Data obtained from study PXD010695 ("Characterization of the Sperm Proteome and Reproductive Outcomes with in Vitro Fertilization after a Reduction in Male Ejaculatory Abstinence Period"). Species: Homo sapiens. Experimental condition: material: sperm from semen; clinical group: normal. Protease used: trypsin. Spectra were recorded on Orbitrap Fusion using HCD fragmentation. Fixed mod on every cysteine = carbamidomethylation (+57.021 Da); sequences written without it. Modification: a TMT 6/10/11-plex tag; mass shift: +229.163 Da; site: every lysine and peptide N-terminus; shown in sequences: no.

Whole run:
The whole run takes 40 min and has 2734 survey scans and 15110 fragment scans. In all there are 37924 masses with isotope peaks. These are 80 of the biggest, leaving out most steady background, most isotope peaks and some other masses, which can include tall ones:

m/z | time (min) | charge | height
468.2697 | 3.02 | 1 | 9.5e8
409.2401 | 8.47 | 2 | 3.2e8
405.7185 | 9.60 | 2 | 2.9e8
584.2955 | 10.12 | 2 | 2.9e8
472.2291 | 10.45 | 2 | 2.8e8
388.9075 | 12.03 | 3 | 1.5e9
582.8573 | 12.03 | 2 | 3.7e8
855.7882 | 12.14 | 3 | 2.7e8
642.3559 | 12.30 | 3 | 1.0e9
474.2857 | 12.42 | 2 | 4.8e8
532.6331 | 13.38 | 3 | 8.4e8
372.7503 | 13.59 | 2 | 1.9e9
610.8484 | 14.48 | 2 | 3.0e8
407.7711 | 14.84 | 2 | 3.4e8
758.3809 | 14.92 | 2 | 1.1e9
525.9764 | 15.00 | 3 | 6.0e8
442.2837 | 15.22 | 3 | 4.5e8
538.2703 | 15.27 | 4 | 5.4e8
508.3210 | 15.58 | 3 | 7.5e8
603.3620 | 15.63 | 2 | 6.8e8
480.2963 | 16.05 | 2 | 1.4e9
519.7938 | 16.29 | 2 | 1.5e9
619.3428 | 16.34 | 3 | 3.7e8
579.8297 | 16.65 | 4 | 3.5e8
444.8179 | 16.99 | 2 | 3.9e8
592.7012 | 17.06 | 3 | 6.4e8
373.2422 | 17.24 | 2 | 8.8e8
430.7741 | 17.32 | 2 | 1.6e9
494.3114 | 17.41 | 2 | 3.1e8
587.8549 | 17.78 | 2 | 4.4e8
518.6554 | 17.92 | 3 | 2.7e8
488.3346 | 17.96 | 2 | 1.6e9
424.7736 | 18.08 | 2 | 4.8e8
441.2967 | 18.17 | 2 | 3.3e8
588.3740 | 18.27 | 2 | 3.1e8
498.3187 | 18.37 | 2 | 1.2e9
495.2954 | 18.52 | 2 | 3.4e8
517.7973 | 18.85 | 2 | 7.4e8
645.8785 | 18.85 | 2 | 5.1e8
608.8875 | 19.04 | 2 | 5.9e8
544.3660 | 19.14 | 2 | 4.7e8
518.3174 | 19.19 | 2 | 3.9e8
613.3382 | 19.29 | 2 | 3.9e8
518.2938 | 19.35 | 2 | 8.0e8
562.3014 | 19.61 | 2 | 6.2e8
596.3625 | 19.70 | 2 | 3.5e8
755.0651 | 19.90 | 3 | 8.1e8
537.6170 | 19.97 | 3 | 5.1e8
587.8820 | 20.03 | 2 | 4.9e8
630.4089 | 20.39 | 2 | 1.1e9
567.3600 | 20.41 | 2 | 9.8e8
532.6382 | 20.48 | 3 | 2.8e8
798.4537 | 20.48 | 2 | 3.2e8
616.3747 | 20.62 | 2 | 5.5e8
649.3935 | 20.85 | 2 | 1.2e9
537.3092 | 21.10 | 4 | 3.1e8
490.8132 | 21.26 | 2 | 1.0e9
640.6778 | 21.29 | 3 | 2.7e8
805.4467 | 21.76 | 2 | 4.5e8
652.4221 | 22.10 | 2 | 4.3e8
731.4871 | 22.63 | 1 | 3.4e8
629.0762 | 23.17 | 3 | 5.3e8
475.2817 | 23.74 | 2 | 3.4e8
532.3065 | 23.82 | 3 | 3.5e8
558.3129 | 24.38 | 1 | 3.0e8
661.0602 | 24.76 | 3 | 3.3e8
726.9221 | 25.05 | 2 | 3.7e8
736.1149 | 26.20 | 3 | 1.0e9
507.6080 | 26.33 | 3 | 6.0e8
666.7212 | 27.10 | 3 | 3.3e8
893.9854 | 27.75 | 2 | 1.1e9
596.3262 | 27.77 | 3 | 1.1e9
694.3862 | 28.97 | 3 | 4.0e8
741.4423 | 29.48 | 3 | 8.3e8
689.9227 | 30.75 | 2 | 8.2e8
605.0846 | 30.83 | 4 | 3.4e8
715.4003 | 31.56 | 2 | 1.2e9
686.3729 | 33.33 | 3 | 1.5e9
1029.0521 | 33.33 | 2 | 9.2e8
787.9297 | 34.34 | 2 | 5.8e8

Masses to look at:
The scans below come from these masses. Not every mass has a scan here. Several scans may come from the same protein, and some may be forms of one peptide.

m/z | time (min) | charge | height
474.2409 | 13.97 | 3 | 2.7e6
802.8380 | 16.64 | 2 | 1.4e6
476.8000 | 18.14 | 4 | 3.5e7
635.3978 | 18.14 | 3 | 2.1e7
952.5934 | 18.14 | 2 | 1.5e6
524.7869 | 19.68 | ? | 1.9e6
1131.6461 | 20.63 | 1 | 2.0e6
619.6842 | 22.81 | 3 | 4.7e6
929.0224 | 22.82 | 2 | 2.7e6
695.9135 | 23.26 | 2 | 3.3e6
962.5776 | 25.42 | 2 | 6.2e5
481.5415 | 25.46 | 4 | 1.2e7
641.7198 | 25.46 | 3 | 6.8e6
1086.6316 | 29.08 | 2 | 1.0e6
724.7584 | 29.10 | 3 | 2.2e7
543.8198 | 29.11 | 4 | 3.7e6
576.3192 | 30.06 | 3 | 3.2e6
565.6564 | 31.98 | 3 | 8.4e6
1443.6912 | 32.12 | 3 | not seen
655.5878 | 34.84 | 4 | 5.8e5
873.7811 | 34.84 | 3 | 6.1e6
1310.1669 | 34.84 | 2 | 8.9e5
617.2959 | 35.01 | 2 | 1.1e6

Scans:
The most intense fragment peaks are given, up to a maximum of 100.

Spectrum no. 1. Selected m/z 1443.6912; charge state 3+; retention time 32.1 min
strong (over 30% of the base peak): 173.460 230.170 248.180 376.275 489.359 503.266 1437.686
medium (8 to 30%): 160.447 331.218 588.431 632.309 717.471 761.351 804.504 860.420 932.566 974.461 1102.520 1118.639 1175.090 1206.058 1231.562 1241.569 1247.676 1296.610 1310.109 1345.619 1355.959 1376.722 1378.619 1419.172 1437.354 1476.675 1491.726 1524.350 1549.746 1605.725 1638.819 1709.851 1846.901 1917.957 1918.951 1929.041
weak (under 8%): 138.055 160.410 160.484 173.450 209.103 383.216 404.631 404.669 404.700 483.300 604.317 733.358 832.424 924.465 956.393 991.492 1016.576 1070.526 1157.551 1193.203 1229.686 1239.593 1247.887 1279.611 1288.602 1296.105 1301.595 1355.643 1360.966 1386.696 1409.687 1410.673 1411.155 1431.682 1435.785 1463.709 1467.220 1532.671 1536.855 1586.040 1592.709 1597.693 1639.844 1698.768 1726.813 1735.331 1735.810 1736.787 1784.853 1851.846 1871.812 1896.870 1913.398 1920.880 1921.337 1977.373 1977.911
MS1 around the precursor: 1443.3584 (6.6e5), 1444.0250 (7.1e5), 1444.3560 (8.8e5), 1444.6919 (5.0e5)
Possible identities: unassigned

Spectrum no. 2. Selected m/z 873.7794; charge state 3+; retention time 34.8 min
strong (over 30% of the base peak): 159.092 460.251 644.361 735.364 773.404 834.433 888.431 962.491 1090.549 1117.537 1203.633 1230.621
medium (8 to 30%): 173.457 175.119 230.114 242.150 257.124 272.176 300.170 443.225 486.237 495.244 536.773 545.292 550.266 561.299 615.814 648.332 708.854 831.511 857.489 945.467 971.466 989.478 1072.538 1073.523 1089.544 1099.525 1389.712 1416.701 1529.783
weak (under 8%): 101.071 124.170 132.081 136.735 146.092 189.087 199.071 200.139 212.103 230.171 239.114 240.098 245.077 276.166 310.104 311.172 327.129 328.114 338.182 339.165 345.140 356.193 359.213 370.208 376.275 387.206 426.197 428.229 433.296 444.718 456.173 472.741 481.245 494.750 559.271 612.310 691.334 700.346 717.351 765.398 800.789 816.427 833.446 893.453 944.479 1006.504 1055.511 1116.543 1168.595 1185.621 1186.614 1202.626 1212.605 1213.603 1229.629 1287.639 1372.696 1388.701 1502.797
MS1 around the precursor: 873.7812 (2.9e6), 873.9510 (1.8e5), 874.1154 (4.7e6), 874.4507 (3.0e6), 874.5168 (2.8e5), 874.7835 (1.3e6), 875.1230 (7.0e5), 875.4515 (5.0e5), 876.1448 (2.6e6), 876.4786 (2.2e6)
Possible identities:
#1 EWVEDTQLWIQQVSSTPSTR	99%
Protein: Axonemal dynein light intermediate polypeptide 1 (DNALI1, O14645)
Ions assigned: 101.071 imm(Q), 159.092 imm(W), 175.119 y1, 189.087 ST internal, 212.103 TQ-H2O internal, 230.114 TQ internal, 230.171 cleaved tag, 242.150 QL internal, 245.077 ED internal, 257.124 QQ internal, 272.176 LW-CO internal, 276.166 y2, 300.170 LW internal, 327.129 DTQ-H2O internal, 345.140 DTQ internal, 356.193 QQV internal, 359.213 b1, 370.208 IQQ internal, 428.229 QLW internal, 443.225 y4-NH3, 460.251 y4, 472.741 y9-H2O++, 536.773 y10-H2O++, 545.292 b2, 561.299 y5, 644.361 b3, 648.332 y6, 717.351 y7-H2O, 735.364 y7, 773.404 b4, 816.427 y8-H2O, 834.433 y8, 888.431 b5, 944.479 y9-H2O, 945.467 y9-NH3, 962.491 y9, 971.466 b6-H2O, 989.478 b6, 1072.538 y10-H2O, 1073.523 y10-NH3, 1089.544 a7, 1090.549 y10, 1099.525 b7-H2O, 1117.537 b7, 1185.621 y11-H2O, 1186.614 y11-NH3, 1202.626 a8, 1203.633 y11, 1212.605 b8-H2O, 1213.603 b8-NH3, 1230.621 b8, 1372.696 y12-NH3, 1388.701 a9, 1389.712 y12, 1416.701 b9, 1502.797 y13, 1529.783 b10

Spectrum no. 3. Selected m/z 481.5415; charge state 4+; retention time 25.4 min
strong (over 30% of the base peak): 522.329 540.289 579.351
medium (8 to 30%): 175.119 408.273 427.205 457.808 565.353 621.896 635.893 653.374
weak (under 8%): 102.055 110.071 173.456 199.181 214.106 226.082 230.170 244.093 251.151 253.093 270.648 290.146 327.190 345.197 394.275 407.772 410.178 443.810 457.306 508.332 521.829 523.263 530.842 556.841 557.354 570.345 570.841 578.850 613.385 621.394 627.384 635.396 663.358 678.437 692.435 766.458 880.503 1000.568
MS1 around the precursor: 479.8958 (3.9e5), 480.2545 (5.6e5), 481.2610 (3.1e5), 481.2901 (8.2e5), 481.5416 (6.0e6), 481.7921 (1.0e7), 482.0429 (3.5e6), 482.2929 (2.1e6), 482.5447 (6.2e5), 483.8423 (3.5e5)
Possible identities:
#1 DLKVENILLHDR	99%
Protein: AP2-associated protein kinase 1 (AAK1, Q2M2I8)
Ions assigned: 102.055 imm(E), 110.071 imm(H), 175.119 y1, 214.106 y3++, 226.082 EN-H2O internal, 230.170 cleaved tag, 244.093 EN internal, 251.151 LH internal, 253.093 HD internal, 270.648 y4++, 290.146 y2, 327.190 y5++, 345.197 b1, 408.273 b3++, 410.178 y3-NH3, 427.205 y3, 457.808 b4++, 522.329 b5++, 523.263 y4-NH3, 540.289 y4, 570.345 b6-H2O++, 570.841 b6-NH3++, 579.351 b6++, 627.384 b7-NH3++, 635.893 b7++, 653.374 y5, 692.435 b8++, 766.458 y6, 880.503 y7

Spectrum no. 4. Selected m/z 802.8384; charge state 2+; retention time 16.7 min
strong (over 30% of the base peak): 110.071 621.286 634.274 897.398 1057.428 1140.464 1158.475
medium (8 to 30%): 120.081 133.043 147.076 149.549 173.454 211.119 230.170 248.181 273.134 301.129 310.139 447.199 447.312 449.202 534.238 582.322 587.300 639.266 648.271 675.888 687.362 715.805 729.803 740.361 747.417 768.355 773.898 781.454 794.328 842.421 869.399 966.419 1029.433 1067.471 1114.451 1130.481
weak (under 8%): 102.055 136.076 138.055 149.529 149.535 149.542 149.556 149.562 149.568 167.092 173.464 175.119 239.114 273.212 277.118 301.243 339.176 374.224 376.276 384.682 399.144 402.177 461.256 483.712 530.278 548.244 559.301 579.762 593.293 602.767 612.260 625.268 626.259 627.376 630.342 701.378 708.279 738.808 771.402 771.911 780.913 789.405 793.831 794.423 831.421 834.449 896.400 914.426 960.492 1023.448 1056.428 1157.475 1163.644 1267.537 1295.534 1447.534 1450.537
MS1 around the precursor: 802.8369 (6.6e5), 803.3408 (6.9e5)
Possible identities:
#1 GSSCFECTHYQ	99%
Protein: Catechol O-methyltransferase (COMT, P21964)
Ions assigned: 102.055 imm(E), 110.071 imm(H), 120.081 imm(F), 133.043 imm(C(cam)), 136.076 imm(Y), 147.076 y1, 211.119 TH-CO internal, 230.170 cleaved tag, 239.114 TH internal, 273.134 HY-CO internal, 277.118 FE internal, 301.129 HY internal, 310.139 y2, 374.224 b2, 399.144 CTH internal, 402.177 THY internal, 447.199 y3, 461.256 b3, 548.244 y4, 593.293 a4, 621.286 b4, 639.266 b9-H2O++, 648.271 b9++, 708.279 y5, 729.803 b10++, 740.361 a5, 768.355 b5, 793.831 prec-H2O++, 794.328 prec-NH3++, 869.399 a6, 897.398 b6, 1029.433 a7, 1057.428 b7, 1130.481 a8, 1140.464 b8-H2O, 1158.475 b8, 1267.537 a9, 1295.534 b9

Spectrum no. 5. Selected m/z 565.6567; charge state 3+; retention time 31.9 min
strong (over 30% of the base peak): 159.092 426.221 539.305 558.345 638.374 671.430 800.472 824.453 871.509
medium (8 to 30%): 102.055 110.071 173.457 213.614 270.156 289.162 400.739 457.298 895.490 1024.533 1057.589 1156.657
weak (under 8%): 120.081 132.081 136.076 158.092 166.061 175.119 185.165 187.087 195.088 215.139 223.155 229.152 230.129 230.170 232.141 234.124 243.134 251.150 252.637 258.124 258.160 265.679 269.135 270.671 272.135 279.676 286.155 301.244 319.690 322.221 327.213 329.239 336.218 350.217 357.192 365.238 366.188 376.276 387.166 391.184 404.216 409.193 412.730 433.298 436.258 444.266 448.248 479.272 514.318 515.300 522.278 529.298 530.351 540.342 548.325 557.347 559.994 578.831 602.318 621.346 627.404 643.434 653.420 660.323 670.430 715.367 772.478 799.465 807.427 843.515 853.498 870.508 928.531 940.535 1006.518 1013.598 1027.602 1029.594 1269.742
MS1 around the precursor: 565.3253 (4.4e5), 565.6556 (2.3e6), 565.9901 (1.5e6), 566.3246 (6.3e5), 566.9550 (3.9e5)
Possible identities:
#1 VQTLEAWVIHGGR	99%
Protein: ADP-ribosyl cyclase/cyclic ADP-ribose hydrolase 1 (CD38, P28907)
Ions assigned: 102.055 imm(E), 110.071 imm(H), 158.092 y1-NH3, 159.092 imm(W), 175.119 y1, 195.088 HG internal, 213.614 y4++, 215.139 TL internal, 223.155 IH-CO internal, 230.129 AW-CO internal, 230.170 cleaved tag, 232.141 y2, 243.134 LE internal, 251.150 IH internal, 258.124 AW internal, 258.160 WV-CO internal, 270.156 y5++, 272.135 y3-NH3, 286.155 WV internal, 289.162 y3, 301.244 a1, 319.690 y6++, 329.239 b1, 350.217 VIH internal, 357.192 AWV internal, 387.166 EAW internal, 404.216 y7-NH3++, 409.193 y4-NH3, 412.730 y7++, 426.221 y4, 448.248 y8++, 457.298 b2, 522.278 y5-NH3, 530.351 a3, 539.305 y5, 558.345 b3, 621.346 y6-NH3, 638.374 y6, 643.434 a4, 653.420 b4-H2O, 671.430 b4, 772.478 a5, 800.472 b5, 807.427 y7-NH3, 824.453 y7, 843.515 a6, 853.498 b6-H2O, 871.509 b6, 895.490 y8, 1006.518 y9-H2O, 1024.533 y9, 1029.594 a7, 1057.589 b7, 1156.657 b8, 1269.742 b9

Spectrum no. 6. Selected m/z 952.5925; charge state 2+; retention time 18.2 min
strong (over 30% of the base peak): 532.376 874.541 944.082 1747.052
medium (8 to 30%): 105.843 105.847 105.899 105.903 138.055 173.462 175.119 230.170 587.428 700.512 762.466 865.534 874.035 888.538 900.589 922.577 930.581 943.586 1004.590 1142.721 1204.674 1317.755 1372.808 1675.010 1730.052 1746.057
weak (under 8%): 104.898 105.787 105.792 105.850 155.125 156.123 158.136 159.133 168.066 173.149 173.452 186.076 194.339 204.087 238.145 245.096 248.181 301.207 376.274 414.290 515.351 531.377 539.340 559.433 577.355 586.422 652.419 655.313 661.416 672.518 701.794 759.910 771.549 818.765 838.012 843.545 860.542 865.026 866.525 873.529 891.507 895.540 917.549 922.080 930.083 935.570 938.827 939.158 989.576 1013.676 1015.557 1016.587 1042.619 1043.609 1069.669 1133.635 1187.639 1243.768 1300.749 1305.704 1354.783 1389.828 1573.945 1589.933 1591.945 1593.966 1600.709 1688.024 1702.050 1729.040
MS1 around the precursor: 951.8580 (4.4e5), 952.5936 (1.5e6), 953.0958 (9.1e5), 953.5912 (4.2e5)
Possible identities:
#1 KIAELETEKR	99%
Protein: Axonemal dynein light intermediate polypeptide 1 (DNALI1, O14645)
Ions assigned: 175.119 y1, 230.170 cleaved tag, 515.351 y2-NH3, 532.376 y2, 559.433 a1, 587.428 b1, 661.416 y3, 672.518 a2, 700.512 b2, 762.466 y4, 771.549 b3, 865.534 b9++, 891.507 y5, 900.589 b4, 943.586 prec-H2O++, 944.082 prec-NH3++, 1004.590 y6, 1013.676 b5, 1133.635 y7, 1142.721 b6, 1187.639 y8-NH3, 1204.674 y8, 1243.768 b7, 1317.755 y9, 1372.808 b8, 1730.052 b9

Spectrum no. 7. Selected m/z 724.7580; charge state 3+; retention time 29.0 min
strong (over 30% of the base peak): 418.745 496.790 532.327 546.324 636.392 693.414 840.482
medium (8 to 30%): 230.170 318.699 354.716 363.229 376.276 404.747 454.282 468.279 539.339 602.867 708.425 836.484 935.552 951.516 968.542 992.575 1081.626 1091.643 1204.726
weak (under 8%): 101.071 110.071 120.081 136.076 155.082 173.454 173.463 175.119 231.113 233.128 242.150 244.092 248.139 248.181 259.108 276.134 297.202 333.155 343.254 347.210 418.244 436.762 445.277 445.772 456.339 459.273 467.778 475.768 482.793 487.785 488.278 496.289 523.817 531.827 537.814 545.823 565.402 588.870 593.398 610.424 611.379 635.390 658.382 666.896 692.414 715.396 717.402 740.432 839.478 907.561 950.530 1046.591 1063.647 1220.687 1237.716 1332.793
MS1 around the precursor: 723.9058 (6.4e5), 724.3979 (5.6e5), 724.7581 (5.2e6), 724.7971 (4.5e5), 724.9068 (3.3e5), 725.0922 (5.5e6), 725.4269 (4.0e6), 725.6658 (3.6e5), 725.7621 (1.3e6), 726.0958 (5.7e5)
Possible identities:
#1 LLHDQVGVIQFGPYK	99%
Protein: Coatomer subunit alpha (COPA, P53621)
Ions assigned: 101.071 imm(Q), 110.071 imm(H), 120.081 imm(F), 136.076 imm(Y), 155.082 GP internal, 230.170 cleaved tag, 242.150 IQ internal, 244.092 DQ internal, 248.139 QF-CO internal, 276.134 QF internal, 297.202 b3++, 318.699 y3++, 333.155 QFG internal, 343.254 b1, 347.210 y4++, 354.716 b4++, 376.276 y1, 418.745 b5++, 456.339 b2, 459.273 b6-H2O++, 468.279 b6++, 487.785 b7-H2O++, 488.278 b7-NH3++, 496.790 b7++, 537.814 b8-NH3++, 539.339 y2, 546.324 b8++, 565.402 a3, 593.398 b3, 602.867 b9++, 636.392 y3, 658.382 b10-NH3++, 666.896 b10++, 693.414 y4, 708.425 b4, 740.432 b11++, 836.484 b5, 840.482 y5, 907.561 a6, 935.552 b6, 951.516 y6-NH3, 968.542 y6, 992.575 b7, 1063.647 a8, 1081.626 y7, 1091.643 b8, 1204.726 b9, 1220.687 y9-NH3, 1237.716 y9, 1332.793 b10

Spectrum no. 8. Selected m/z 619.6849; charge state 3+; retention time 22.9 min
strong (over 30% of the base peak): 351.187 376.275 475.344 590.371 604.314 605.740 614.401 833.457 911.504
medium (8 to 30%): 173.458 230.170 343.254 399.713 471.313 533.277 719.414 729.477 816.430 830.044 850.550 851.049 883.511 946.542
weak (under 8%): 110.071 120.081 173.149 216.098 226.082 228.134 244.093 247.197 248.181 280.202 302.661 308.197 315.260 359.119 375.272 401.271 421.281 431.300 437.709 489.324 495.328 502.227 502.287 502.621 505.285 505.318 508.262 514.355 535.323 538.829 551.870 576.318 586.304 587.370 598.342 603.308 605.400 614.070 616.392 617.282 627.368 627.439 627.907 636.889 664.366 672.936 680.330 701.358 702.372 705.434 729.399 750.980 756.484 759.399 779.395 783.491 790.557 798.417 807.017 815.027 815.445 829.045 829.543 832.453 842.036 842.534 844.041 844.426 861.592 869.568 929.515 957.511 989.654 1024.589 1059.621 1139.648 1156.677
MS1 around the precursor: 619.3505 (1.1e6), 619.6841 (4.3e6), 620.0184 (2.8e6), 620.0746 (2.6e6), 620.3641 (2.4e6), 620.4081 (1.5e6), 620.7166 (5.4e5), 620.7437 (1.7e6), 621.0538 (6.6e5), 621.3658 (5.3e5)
Possible identities:
#1 SSEAPPLINEDVK	99%
Protein: Dolichyl-diphosphooligosaccharide--protein glycosyltransferase subunit 1 (RPN1, P04843)
Ions assigned: 216.098 NE-CO internal, 226.082 NE-H2O internal, 228.134 IN internal, 230.170 cleaved tag, 244.093 NE internal, 308.197 PPL internal, 359.119 NED internal, 376.275 y1, 421.281 PPLI internal, 475.344 y2, 505.285 a3, 533.277 b3, 535.323 PPLIN internal, 576.318 a4, 586.304 b4-H2O, 590.371 y3, 604.314 b4, 627.368 y9++, 664.366 PPLINE internal, 719.414 y4, 798.417 b6, 815.445 y5-H2O, 816.430 y5-NH3, 833.457 y5, 883.511 a7, 911.504 b7, 929.515 y6-NH3, 946.542 y6, 1024.589 b8, 1059.621 y7, 1139.648 y8-NH3, 1156.677 y8

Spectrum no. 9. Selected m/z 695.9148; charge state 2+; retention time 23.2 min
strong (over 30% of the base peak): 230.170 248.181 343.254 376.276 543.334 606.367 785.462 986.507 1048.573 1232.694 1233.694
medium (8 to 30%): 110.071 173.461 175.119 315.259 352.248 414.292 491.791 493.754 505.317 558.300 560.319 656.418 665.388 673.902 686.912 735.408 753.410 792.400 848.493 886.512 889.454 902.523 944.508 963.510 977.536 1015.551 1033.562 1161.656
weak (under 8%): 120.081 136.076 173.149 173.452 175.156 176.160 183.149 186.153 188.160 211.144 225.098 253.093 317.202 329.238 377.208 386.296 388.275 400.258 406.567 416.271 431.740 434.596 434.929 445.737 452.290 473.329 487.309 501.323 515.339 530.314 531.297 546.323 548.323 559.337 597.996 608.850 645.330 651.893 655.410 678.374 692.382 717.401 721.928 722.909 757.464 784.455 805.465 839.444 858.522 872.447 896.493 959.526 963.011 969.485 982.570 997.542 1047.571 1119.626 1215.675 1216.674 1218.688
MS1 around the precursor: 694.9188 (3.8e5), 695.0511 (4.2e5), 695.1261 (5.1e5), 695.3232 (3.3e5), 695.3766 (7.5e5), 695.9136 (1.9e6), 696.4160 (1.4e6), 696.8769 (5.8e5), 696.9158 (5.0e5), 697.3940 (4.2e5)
Possible identities:
#1 IAELETEK	99%
Protein: Axonemal dynein light intermediate polypeptide 1 (DNALI1, O14645)
Ions assigned: 230.170 cleaved tag, 315.259 a1, 343.254 b1, 376.276 y1, 386.296 a2, 414.292 b2, 487.309 y2-H2O, 505.317 y2, 515.339 a3, 543.334 b3, 606.367 y3, 656.418 b4, 686.912 prec-H2O++, 717.401 y4-H2O, 735.408 y4, 757.464 a5, 785.462 b5, 848.493 y5, 886.512 b6, 959.526 y6-H2O, 977.536 y6, 997.542 b7-H2O, 1015.551 b7, 1048.573 y7

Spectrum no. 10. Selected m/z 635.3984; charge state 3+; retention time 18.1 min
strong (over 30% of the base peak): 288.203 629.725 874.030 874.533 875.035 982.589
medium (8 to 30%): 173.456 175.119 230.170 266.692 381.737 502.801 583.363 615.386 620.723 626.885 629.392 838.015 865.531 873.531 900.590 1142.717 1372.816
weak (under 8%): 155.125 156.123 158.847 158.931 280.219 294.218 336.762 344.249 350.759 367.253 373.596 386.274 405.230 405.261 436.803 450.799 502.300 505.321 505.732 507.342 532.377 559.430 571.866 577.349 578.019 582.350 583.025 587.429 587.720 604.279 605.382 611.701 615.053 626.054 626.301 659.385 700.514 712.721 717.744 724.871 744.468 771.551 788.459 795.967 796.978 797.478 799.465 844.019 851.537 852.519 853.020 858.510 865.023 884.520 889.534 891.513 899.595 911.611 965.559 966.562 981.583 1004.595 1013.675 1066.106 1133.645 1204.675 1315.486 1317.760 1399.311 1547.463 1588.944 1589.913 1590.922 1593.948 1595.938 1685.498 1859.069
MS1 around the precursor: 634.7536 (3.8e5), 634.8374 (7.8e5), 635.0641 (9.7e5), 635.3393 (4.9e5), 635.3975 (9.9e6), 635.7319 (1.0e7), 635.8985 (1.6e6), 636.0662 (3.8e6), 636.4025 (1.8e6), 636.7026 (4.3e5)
The same neutral mass as scan 6, at another charge and at about the same time. Shared peaks include that scan's b9++, y1, y2, y5, y6, y7, y8 and y9.
Possible identities:
#1 KIAELETEKR	99%
Protein: Axonemal dynein light intermediate polypeptide 1 (DNALI1, O14645)
Ions assigned: 175.119 y1, 230.170 cleaved tag, 266.692 y2++, 294.218 b1++, 350.759 b2++, 381.737 y4++, 386.274 b3++, 450.799 b4++, 502.801 y6++, 507.342 b5++, 532.377 y2, 559.430 a1, 571.866 b6++, 587.429 b1, 629.392 prec-H2O+++, 629.725 prec-NH3+++, 659.385 y9++, 700.514 b2, 771.551 b3, 865.531 b9++, 891.513 y5, 900.590 b4, 1004.595 y6, 1013.675 b5, 1133.645 y7, 1142.717 b6, 1204.675 y8, 1317.760 y9, 1372.816 b8

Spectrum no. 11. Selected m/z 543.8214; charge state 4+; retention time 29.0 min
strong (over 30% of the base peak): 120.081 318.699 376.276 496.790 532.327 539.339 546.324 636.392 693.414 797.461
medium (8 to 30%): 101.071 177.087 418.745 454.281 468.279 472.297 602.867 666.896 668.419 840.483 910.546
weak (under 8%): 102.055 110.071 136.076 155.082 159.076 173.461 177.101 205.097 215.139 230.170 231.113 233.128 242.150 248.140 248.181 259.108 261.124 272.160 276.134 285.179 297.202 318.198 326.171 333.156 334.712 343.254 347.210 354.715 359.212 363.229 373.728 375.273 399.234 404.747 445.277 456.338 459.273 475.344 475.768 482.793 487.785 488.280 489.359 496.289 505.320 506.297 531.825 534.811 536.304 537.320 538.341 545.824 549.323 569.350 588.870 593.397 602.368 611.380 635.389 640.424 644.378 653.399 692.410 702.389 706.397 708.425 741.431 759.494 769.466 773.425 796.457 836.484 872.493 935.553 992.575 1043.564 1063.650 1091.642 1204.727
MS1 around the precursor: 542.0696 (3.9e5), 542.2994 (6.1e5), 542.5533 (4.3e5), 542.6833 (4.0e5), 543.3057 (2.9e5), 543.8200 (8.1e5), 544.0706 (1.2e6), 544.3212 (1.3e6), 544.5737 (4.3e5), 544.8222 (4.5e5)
Same neutral mass as scan 7, in a different charge state and at about the same time. Shared peaks include scan 7's b10++, y1, y2, y3, y3++, y4, y4++ and y5.
Possible identities:
#1 LLHDQVGVIQFGPYK	99%
Protein: Coatomer subunit alpha (COPA, P53621)
Ions assigned: 101.071 imm(Q), 110.071 imm(H), 120.081 imm(F), 136.076 imm(Y), 155.082 GP internal, 177.101 FG-CO internal, 205.097 FG internal, 230.170 cleaved tag, 233.128 PY-CO internal, 242.150 IQ internal, 248.140 QF-CO internal, 261.124 PY internal, 276.134 QF internal, 297.202 b3++, 318.699 y3++, 333.156 QFG internal, 343.254 b1, 347.210 y4++, 354.715 b4++, 376.276 y1, 418.745 b5++, 456.338 b2, 459.273 b6-H2O++, 468.279 b6++, 487.785 b7-H2O++, 488.280 b7-NH3++, 496.790 b7++, 537.320 b8-H2O++, 539.339 y2, 546.324 b8++, 593.397 b3, 602.867 b9++, 636.392 y3, 666.896 b10++, 693.414 y4, 708.425 b4, 836.484 b5, 840.483 y5, 935.553 b6, 992.575 b7, 1063.650 a8, 1091.642 b8, 1204.727 b9
Likely co-fragmented peptide: TLEEAVGNIVK, charge 3, m/z 544.33; its peaks: 475.344 y2, 702.389 b4, 759.494 y5, 773.425 b5, 872.493 b6, 1043.564 b8

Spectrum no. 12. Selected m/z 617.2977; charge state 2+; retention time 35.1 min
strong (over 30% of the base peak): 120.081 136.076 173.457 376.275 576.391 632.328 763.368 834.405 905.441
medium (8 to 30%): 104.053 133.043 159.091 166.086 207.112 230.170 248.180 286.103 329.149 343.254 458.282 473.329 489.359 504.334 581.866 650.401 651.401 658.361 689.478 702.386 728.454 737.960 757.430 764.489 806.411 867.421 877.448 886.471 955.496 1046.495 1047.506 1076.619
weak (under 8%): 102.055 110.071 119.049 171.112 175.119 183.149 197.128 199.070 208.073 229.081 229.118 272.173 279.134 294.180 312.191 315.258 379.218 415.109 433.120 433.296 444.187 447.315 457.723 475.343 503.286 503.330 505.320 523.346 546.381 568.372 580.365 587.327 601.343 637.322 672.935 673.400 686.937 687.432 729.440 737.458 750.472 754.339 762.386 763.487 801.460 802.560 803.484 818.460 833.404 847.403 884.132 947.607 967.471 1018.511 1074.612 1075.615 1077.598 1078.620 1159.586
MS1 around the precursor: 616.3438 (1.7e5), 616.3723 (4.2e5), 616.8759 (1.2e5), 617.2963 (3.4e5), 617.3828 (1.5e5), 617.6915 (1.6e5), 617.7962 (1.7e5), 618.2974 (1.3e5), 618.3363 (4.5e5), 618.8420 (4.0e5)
Possible identities:
#1 ICEMAAYF	99%
Protein: Coatomer subunit alpha (COPA, P53621)
Ions assigned: 102.055 imm(E), 104.053 imm(M), 120.081 imm(F), 133.043 imm(C(cam)), 136.076 imm(Y), 166.086 y1, 230.170 cleaved tag, 315.258 a1, 329.149 y2, 343.254 b1, 503.286 b2, 632.328 b3, 763.368 b4, 806.411 a5, 834.405 b5, 877.448 a6, 905.441 b6

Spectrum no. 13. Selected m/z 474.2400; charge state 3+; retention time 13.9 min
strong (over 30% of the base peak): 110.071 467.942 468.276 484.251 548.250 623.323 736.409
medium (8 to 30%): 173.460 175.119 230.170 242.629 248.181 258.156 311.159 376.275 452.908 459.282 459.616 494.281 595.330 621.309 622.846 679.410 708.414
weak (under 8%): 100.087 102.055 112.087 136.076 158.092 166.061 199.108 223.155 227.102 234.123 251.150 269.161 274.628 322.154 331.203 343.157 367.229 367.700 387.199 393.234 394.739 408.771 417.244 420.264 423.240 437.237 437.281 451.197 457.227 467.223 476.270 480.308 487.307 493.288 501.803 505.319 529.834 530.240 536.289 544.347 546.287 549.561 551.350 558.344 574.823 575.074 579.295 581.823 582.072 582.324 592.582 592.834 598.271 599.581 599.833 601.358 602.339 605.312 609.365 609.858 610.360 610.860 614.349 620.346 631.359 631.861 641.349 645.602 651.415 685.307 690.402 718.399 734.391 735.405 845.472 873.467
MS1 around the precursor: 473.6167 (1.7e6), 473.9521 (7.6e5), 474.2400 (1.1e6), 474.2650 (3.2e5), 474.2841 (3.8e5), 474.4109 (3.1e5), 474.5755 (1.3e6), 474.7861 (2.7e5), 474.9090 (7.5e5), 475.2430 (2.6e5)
Possible identities:
#1 YTEIHPEM[Oxidation]R	99%
Protein: ADP-ribosyl cyclase/cyclic ADP-ribose hydrolase 1 (CD38, P28907)
Ions assigned: 102.055 imm(E), 110.071 imm(H), 112.087 imm(R-NH3), 136.076 imm(Y), 158.092 y1-NH3, 175.119 y1, 230.170 cleaved tag, 242.629 y4-CH4SO++, 258.156 y2-CH4SO, 274.628 y4++, 311.159 y5-CH4SO++, 322.154 y2, 343.157 y5++, 387.199 y3-CH4SO, 393.234 b1, 437.237 b5++, 451.197 y3, 452.908 prec-CH4SO+++, 476.270 b2-H2O, 484.251 y4-CH4SO, 494.281 b2, 530.240 y4-H2O, 548.250 y4, 595.330 a3, 605.312 b3-H2O, 621.309 y5-CH4SO, 623.323 b3, 685.307 y5, 708.414 a4, 718.399 b4-H2O, 734.391 y6-CH4SO, 736.409 b4, 845.472 a5, 873.467 b5

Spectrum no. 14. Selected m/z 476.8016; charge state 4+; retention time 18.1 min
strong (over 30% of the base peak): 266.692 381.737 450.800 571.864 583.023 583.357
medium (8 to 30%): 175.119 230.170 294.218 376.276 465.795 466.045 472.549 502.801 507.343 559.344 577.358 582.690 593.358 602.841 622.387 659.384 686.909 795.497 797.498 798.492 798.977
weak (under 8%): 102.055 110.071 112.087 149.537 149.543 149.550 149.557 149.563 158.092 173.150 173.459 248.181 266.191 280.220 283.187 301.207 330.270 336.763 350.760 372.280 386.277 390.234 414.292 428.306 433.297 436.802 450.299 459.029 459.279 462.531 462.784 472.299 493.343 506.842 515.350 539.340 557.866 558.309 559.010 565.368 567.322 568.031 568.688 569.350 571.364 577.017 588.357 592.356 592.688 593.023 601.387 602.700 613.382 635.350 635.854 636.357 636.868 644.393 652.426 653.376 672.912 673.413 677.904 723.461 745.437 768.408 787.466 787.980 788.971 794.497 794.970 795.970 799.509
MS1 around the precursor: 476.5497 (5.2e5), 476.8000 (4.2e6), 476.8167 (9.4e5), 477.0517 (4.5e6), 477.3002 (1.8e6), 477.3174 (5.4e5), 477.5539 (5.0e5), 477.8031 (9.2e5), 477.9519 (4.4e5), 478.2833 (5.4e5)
The same neutral mass as scan 10, at another charge and at about the same time. Recurring here: that scan's b4++, b5++, b6++, y1, y2++, y4++, y6++ and y9++.
Possible identities:
#1 KIAELETEKR	99%
Protein: Axonemal dynein light intermediate polypeptide 1 (DNALI1, O14645)
Ions assigned: 102.055 imm(E), 112.087 imm(R-NH3), 158.092 y1-NH3, 175.119 y1, 230.170 cleaved tag, 266.692 y2++, 294.218 b1++, 350.760 b2++, 381.737 y4++, 386.277 b3++, 450.800 b4++, 472.299 prec-H2O++++, 472.549 prec-NH3++++, 502.801 y6++, 507.343 b5++, 515.350 y2-NH3, 567.322 y7++, 571.864 b6++, 577.358 b9+++, 588.357 TEK internal, 602.841 y8++, 613.382 b7-H2O++, 622.387 b7++, 644.393 y3-NH3, 659.384 y9++, 677.904 b8-H2O++, 686.909 b8++, 745.437 y4-NH3

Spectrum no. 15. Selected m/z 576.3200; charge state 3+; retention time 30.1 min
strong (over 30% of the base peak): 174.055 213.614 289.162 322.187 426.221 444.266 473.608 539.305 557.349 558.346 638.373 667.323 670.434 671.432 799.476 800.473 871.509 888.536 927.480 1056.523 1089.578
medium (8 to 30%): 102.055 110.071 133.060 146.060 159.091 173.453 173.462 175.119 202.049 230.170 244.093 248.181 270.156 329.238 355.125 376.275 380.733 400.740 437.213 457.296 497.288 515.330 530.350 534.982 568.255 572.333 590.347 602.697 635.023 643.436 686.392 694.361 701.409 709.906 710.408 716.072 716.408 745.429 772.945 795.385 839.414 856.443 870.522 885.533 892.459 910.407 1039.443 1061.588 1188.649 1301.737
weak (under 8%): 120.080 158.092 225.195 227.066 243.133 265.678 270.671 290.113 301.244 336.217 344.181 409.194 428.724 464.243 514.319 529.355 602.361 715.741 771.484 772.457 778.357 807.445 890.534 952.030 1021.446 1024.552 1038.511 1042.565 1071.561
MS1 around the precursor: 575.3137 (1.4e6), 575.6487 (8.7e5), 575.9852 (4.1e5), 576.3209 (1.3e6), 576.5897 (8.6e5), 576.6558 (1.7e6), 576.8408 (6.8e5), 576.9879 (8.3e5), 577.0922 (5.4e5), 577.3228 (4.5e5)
Compared with scan 5, this peptide measures about 31.99 Da heavier. The peaks in common include that scan's b6, y1, y3, y4, y4++, y5, y5++ and y6. Shifted by that mass, divided by the ion's charge: that scan's b7 to 1089.578, b8 to 1188.649, b9 to 1301.737, y7 to 856.443, y7++ to 428.724.
Possible identities:
#1 VQTLEAW[Dioxidation]VIHGGR	90%
Protein: ADP-ribosyl cyclase/cyclic ADP-ribose hydrolase 1 (CD38, P28907)
Ions assigned: 102.055 imm(E), 110.071 imm(H), 158.092 y1-NH3, 159.091 imm(W), 175.119 y1, 213.614 y4++, 230.170 cleaved tag, 243.133 LE internal, 270.156 y5++, 289.162 y3, 290.113 AW[Dioxidation] internal, 301.244 a1, 329.238 b1, 344.181 TLE internal, 409.194 y4-NH3, 426.221 y4, 428.724 y7++, 457.296 b2, 464.243 y8++, 530.350 a3, 539.305 y5, 558.346 b3, 638.373 y6, 643.436 a4, 671.432 b4, 800.473 b5, 839.414 y7-NH3, 856.443 y7, 871.509 b6, 927.480 y8, 1038.511 y9-H2O, 1056.523 y9, 1061.588 a7, 1071.561 b7-H2O, 1089.578 b7, 1188.649 b8, 1301.737 b9

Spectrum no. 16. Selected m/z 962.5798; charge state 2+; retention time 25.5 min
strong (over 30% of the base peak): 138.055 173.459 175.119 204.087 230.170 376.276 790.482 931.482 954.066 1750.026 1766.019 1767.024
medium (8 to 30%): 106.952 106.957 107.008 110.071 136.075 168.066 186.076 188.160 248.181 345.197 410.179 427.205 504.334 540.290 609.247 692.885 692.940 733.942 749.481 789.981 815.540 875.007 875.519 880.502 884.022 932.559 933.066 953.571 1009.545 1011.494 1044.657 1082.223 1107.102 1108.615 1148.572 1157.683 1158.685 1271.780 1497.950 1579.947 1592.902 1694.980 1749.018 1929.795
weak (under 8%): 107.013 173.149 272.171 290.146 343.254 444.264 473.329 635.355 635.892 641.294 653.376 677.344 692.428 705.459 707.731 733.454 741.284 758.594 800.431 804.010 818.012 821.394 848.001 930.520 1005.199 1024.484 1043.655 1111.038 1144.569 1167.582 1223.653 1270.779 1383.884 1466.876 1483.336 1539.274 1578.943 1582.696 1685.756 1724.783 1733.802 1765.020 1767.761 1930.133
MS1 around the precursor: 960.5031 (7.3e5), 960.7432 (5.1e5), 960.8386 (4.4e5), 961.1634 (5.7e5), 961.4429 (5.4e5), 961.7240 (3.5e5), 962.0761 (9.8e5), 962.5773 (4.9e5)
Possible identities:
#1 DLKVENILLHDR via the M+1 peak	99%
Protein: AP2-associated protein kinase 1 (AAK1, Q2M2I8)
Ions assigned: 110.071 imm(H), 175.119 y1, 230.170 cleaved tag, 290.146 y2, 345.197 b1, 410.179 y3-NH3, 427.205 y3, 540.290 y4, 635.355 y5-H2O, 635.892 b7++, 653.376 y5, 692.428 b8++, 789.981 y11++, 790.482 y11++ isotope, 815.540 b3, 880.502 y7, 953.571 prec-NH3++, 954.066 prec-NH3++ isotope, 1009.545 y8, 1043.655 b5, 1044.657 b5 isotope, 1108.615 y9, 1157.683 b6, 1158.685 b6 isotope, 1270.779 b7, 1271.780 b7 isotope, 1578.943 y11, 1579.947 y11 isotope, 1749.018 b11, 1750.026 b11 isotope

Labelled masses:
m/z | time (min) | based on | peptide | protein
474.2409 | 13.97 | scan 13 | YTEIHPEM[Oxidation]R | CD38
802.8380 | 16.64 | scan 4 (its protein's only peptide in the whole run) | GSSCFECTHYQ | COMT (rests on one peptide)
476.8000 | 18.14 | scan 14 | KIAELETEKR | DNALI1
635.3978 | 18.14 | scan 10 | KIAELETEKR | DNALI1
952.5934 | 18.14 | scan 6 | KIAELETEKR | DNALI1
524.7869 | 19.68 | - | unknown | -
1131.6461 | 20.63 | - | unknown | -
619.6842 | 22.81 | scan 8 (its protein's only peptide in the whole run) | SSEAPPLINEDVK | RPN1 (rests on one peptide)
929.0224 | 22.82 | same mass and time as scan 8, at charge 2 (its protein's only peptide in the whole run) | SSEAPPLINEDVK | RPN1 (rests on one peptide)
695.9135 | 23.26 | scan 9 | IAELETEK | DNALI1
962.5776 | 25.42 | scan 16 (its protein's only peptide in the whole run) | DLKVENILLHDR via the M+1 peak | AAK1 (rests on one peptide)
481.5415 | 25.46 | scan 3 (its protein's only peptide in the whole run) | DLKVENILLHDR | AAK1 (rests on one peptide)
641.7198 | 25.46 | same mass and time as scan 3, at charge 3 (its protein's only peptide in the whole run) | DLKVENILLHDR | AAK1 (rests on one peptide)
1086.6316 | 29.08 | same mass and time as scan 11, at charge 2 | LLHDQVGVIQFGPYK | COPA
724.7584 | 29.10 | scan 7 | LLHDQVGVIQFGPYK | COPA
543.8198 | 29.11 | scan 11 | LLHDQVGVIQFGPYK | COPA
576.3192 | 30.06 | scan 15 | VQTLEAW[Dioxidation]VIHGGR | CD38
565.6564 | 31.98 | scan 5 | VQTLEAWVIHGGR | CD38
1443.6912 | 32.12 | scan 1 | unknown | -
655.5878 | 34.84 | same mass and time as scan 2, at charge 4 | EWVEDTQLWIQQVSSTPSTR | DNALI1
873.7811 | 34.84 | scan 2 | EWVEDTQLWIQQVSSTPSTR | DNALI1
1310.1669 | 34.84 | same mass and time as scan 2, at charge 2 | EWVEDTQLWIQQVSSTPSTR | DNALI1
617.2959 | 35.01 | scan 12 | ICEMAAYF | COPA

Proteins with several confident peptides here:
- Scans 2, 6, 9, 10 and 14: 3 peptides of Axonemal dynein light intermediate polypeptide 1 (DNALI1, O14645). These scans cover residues 77-96 and 192-201 of its 258 residues.
- Scans 5, 13 and 15: 2 peptides of ADP-ribosyl cyclase/cyclic ADP-ribose hydrolase 1 (CD38, P28907). These scans cover residues 70-78 and 235-247 of its 300 residues.
- Scans 7, 11 and 12: 2 peptides of Coatomer subunit alpha (COPA, P53621). These scans cover residues 942-956 and 1084-1091 of its 1224 residues.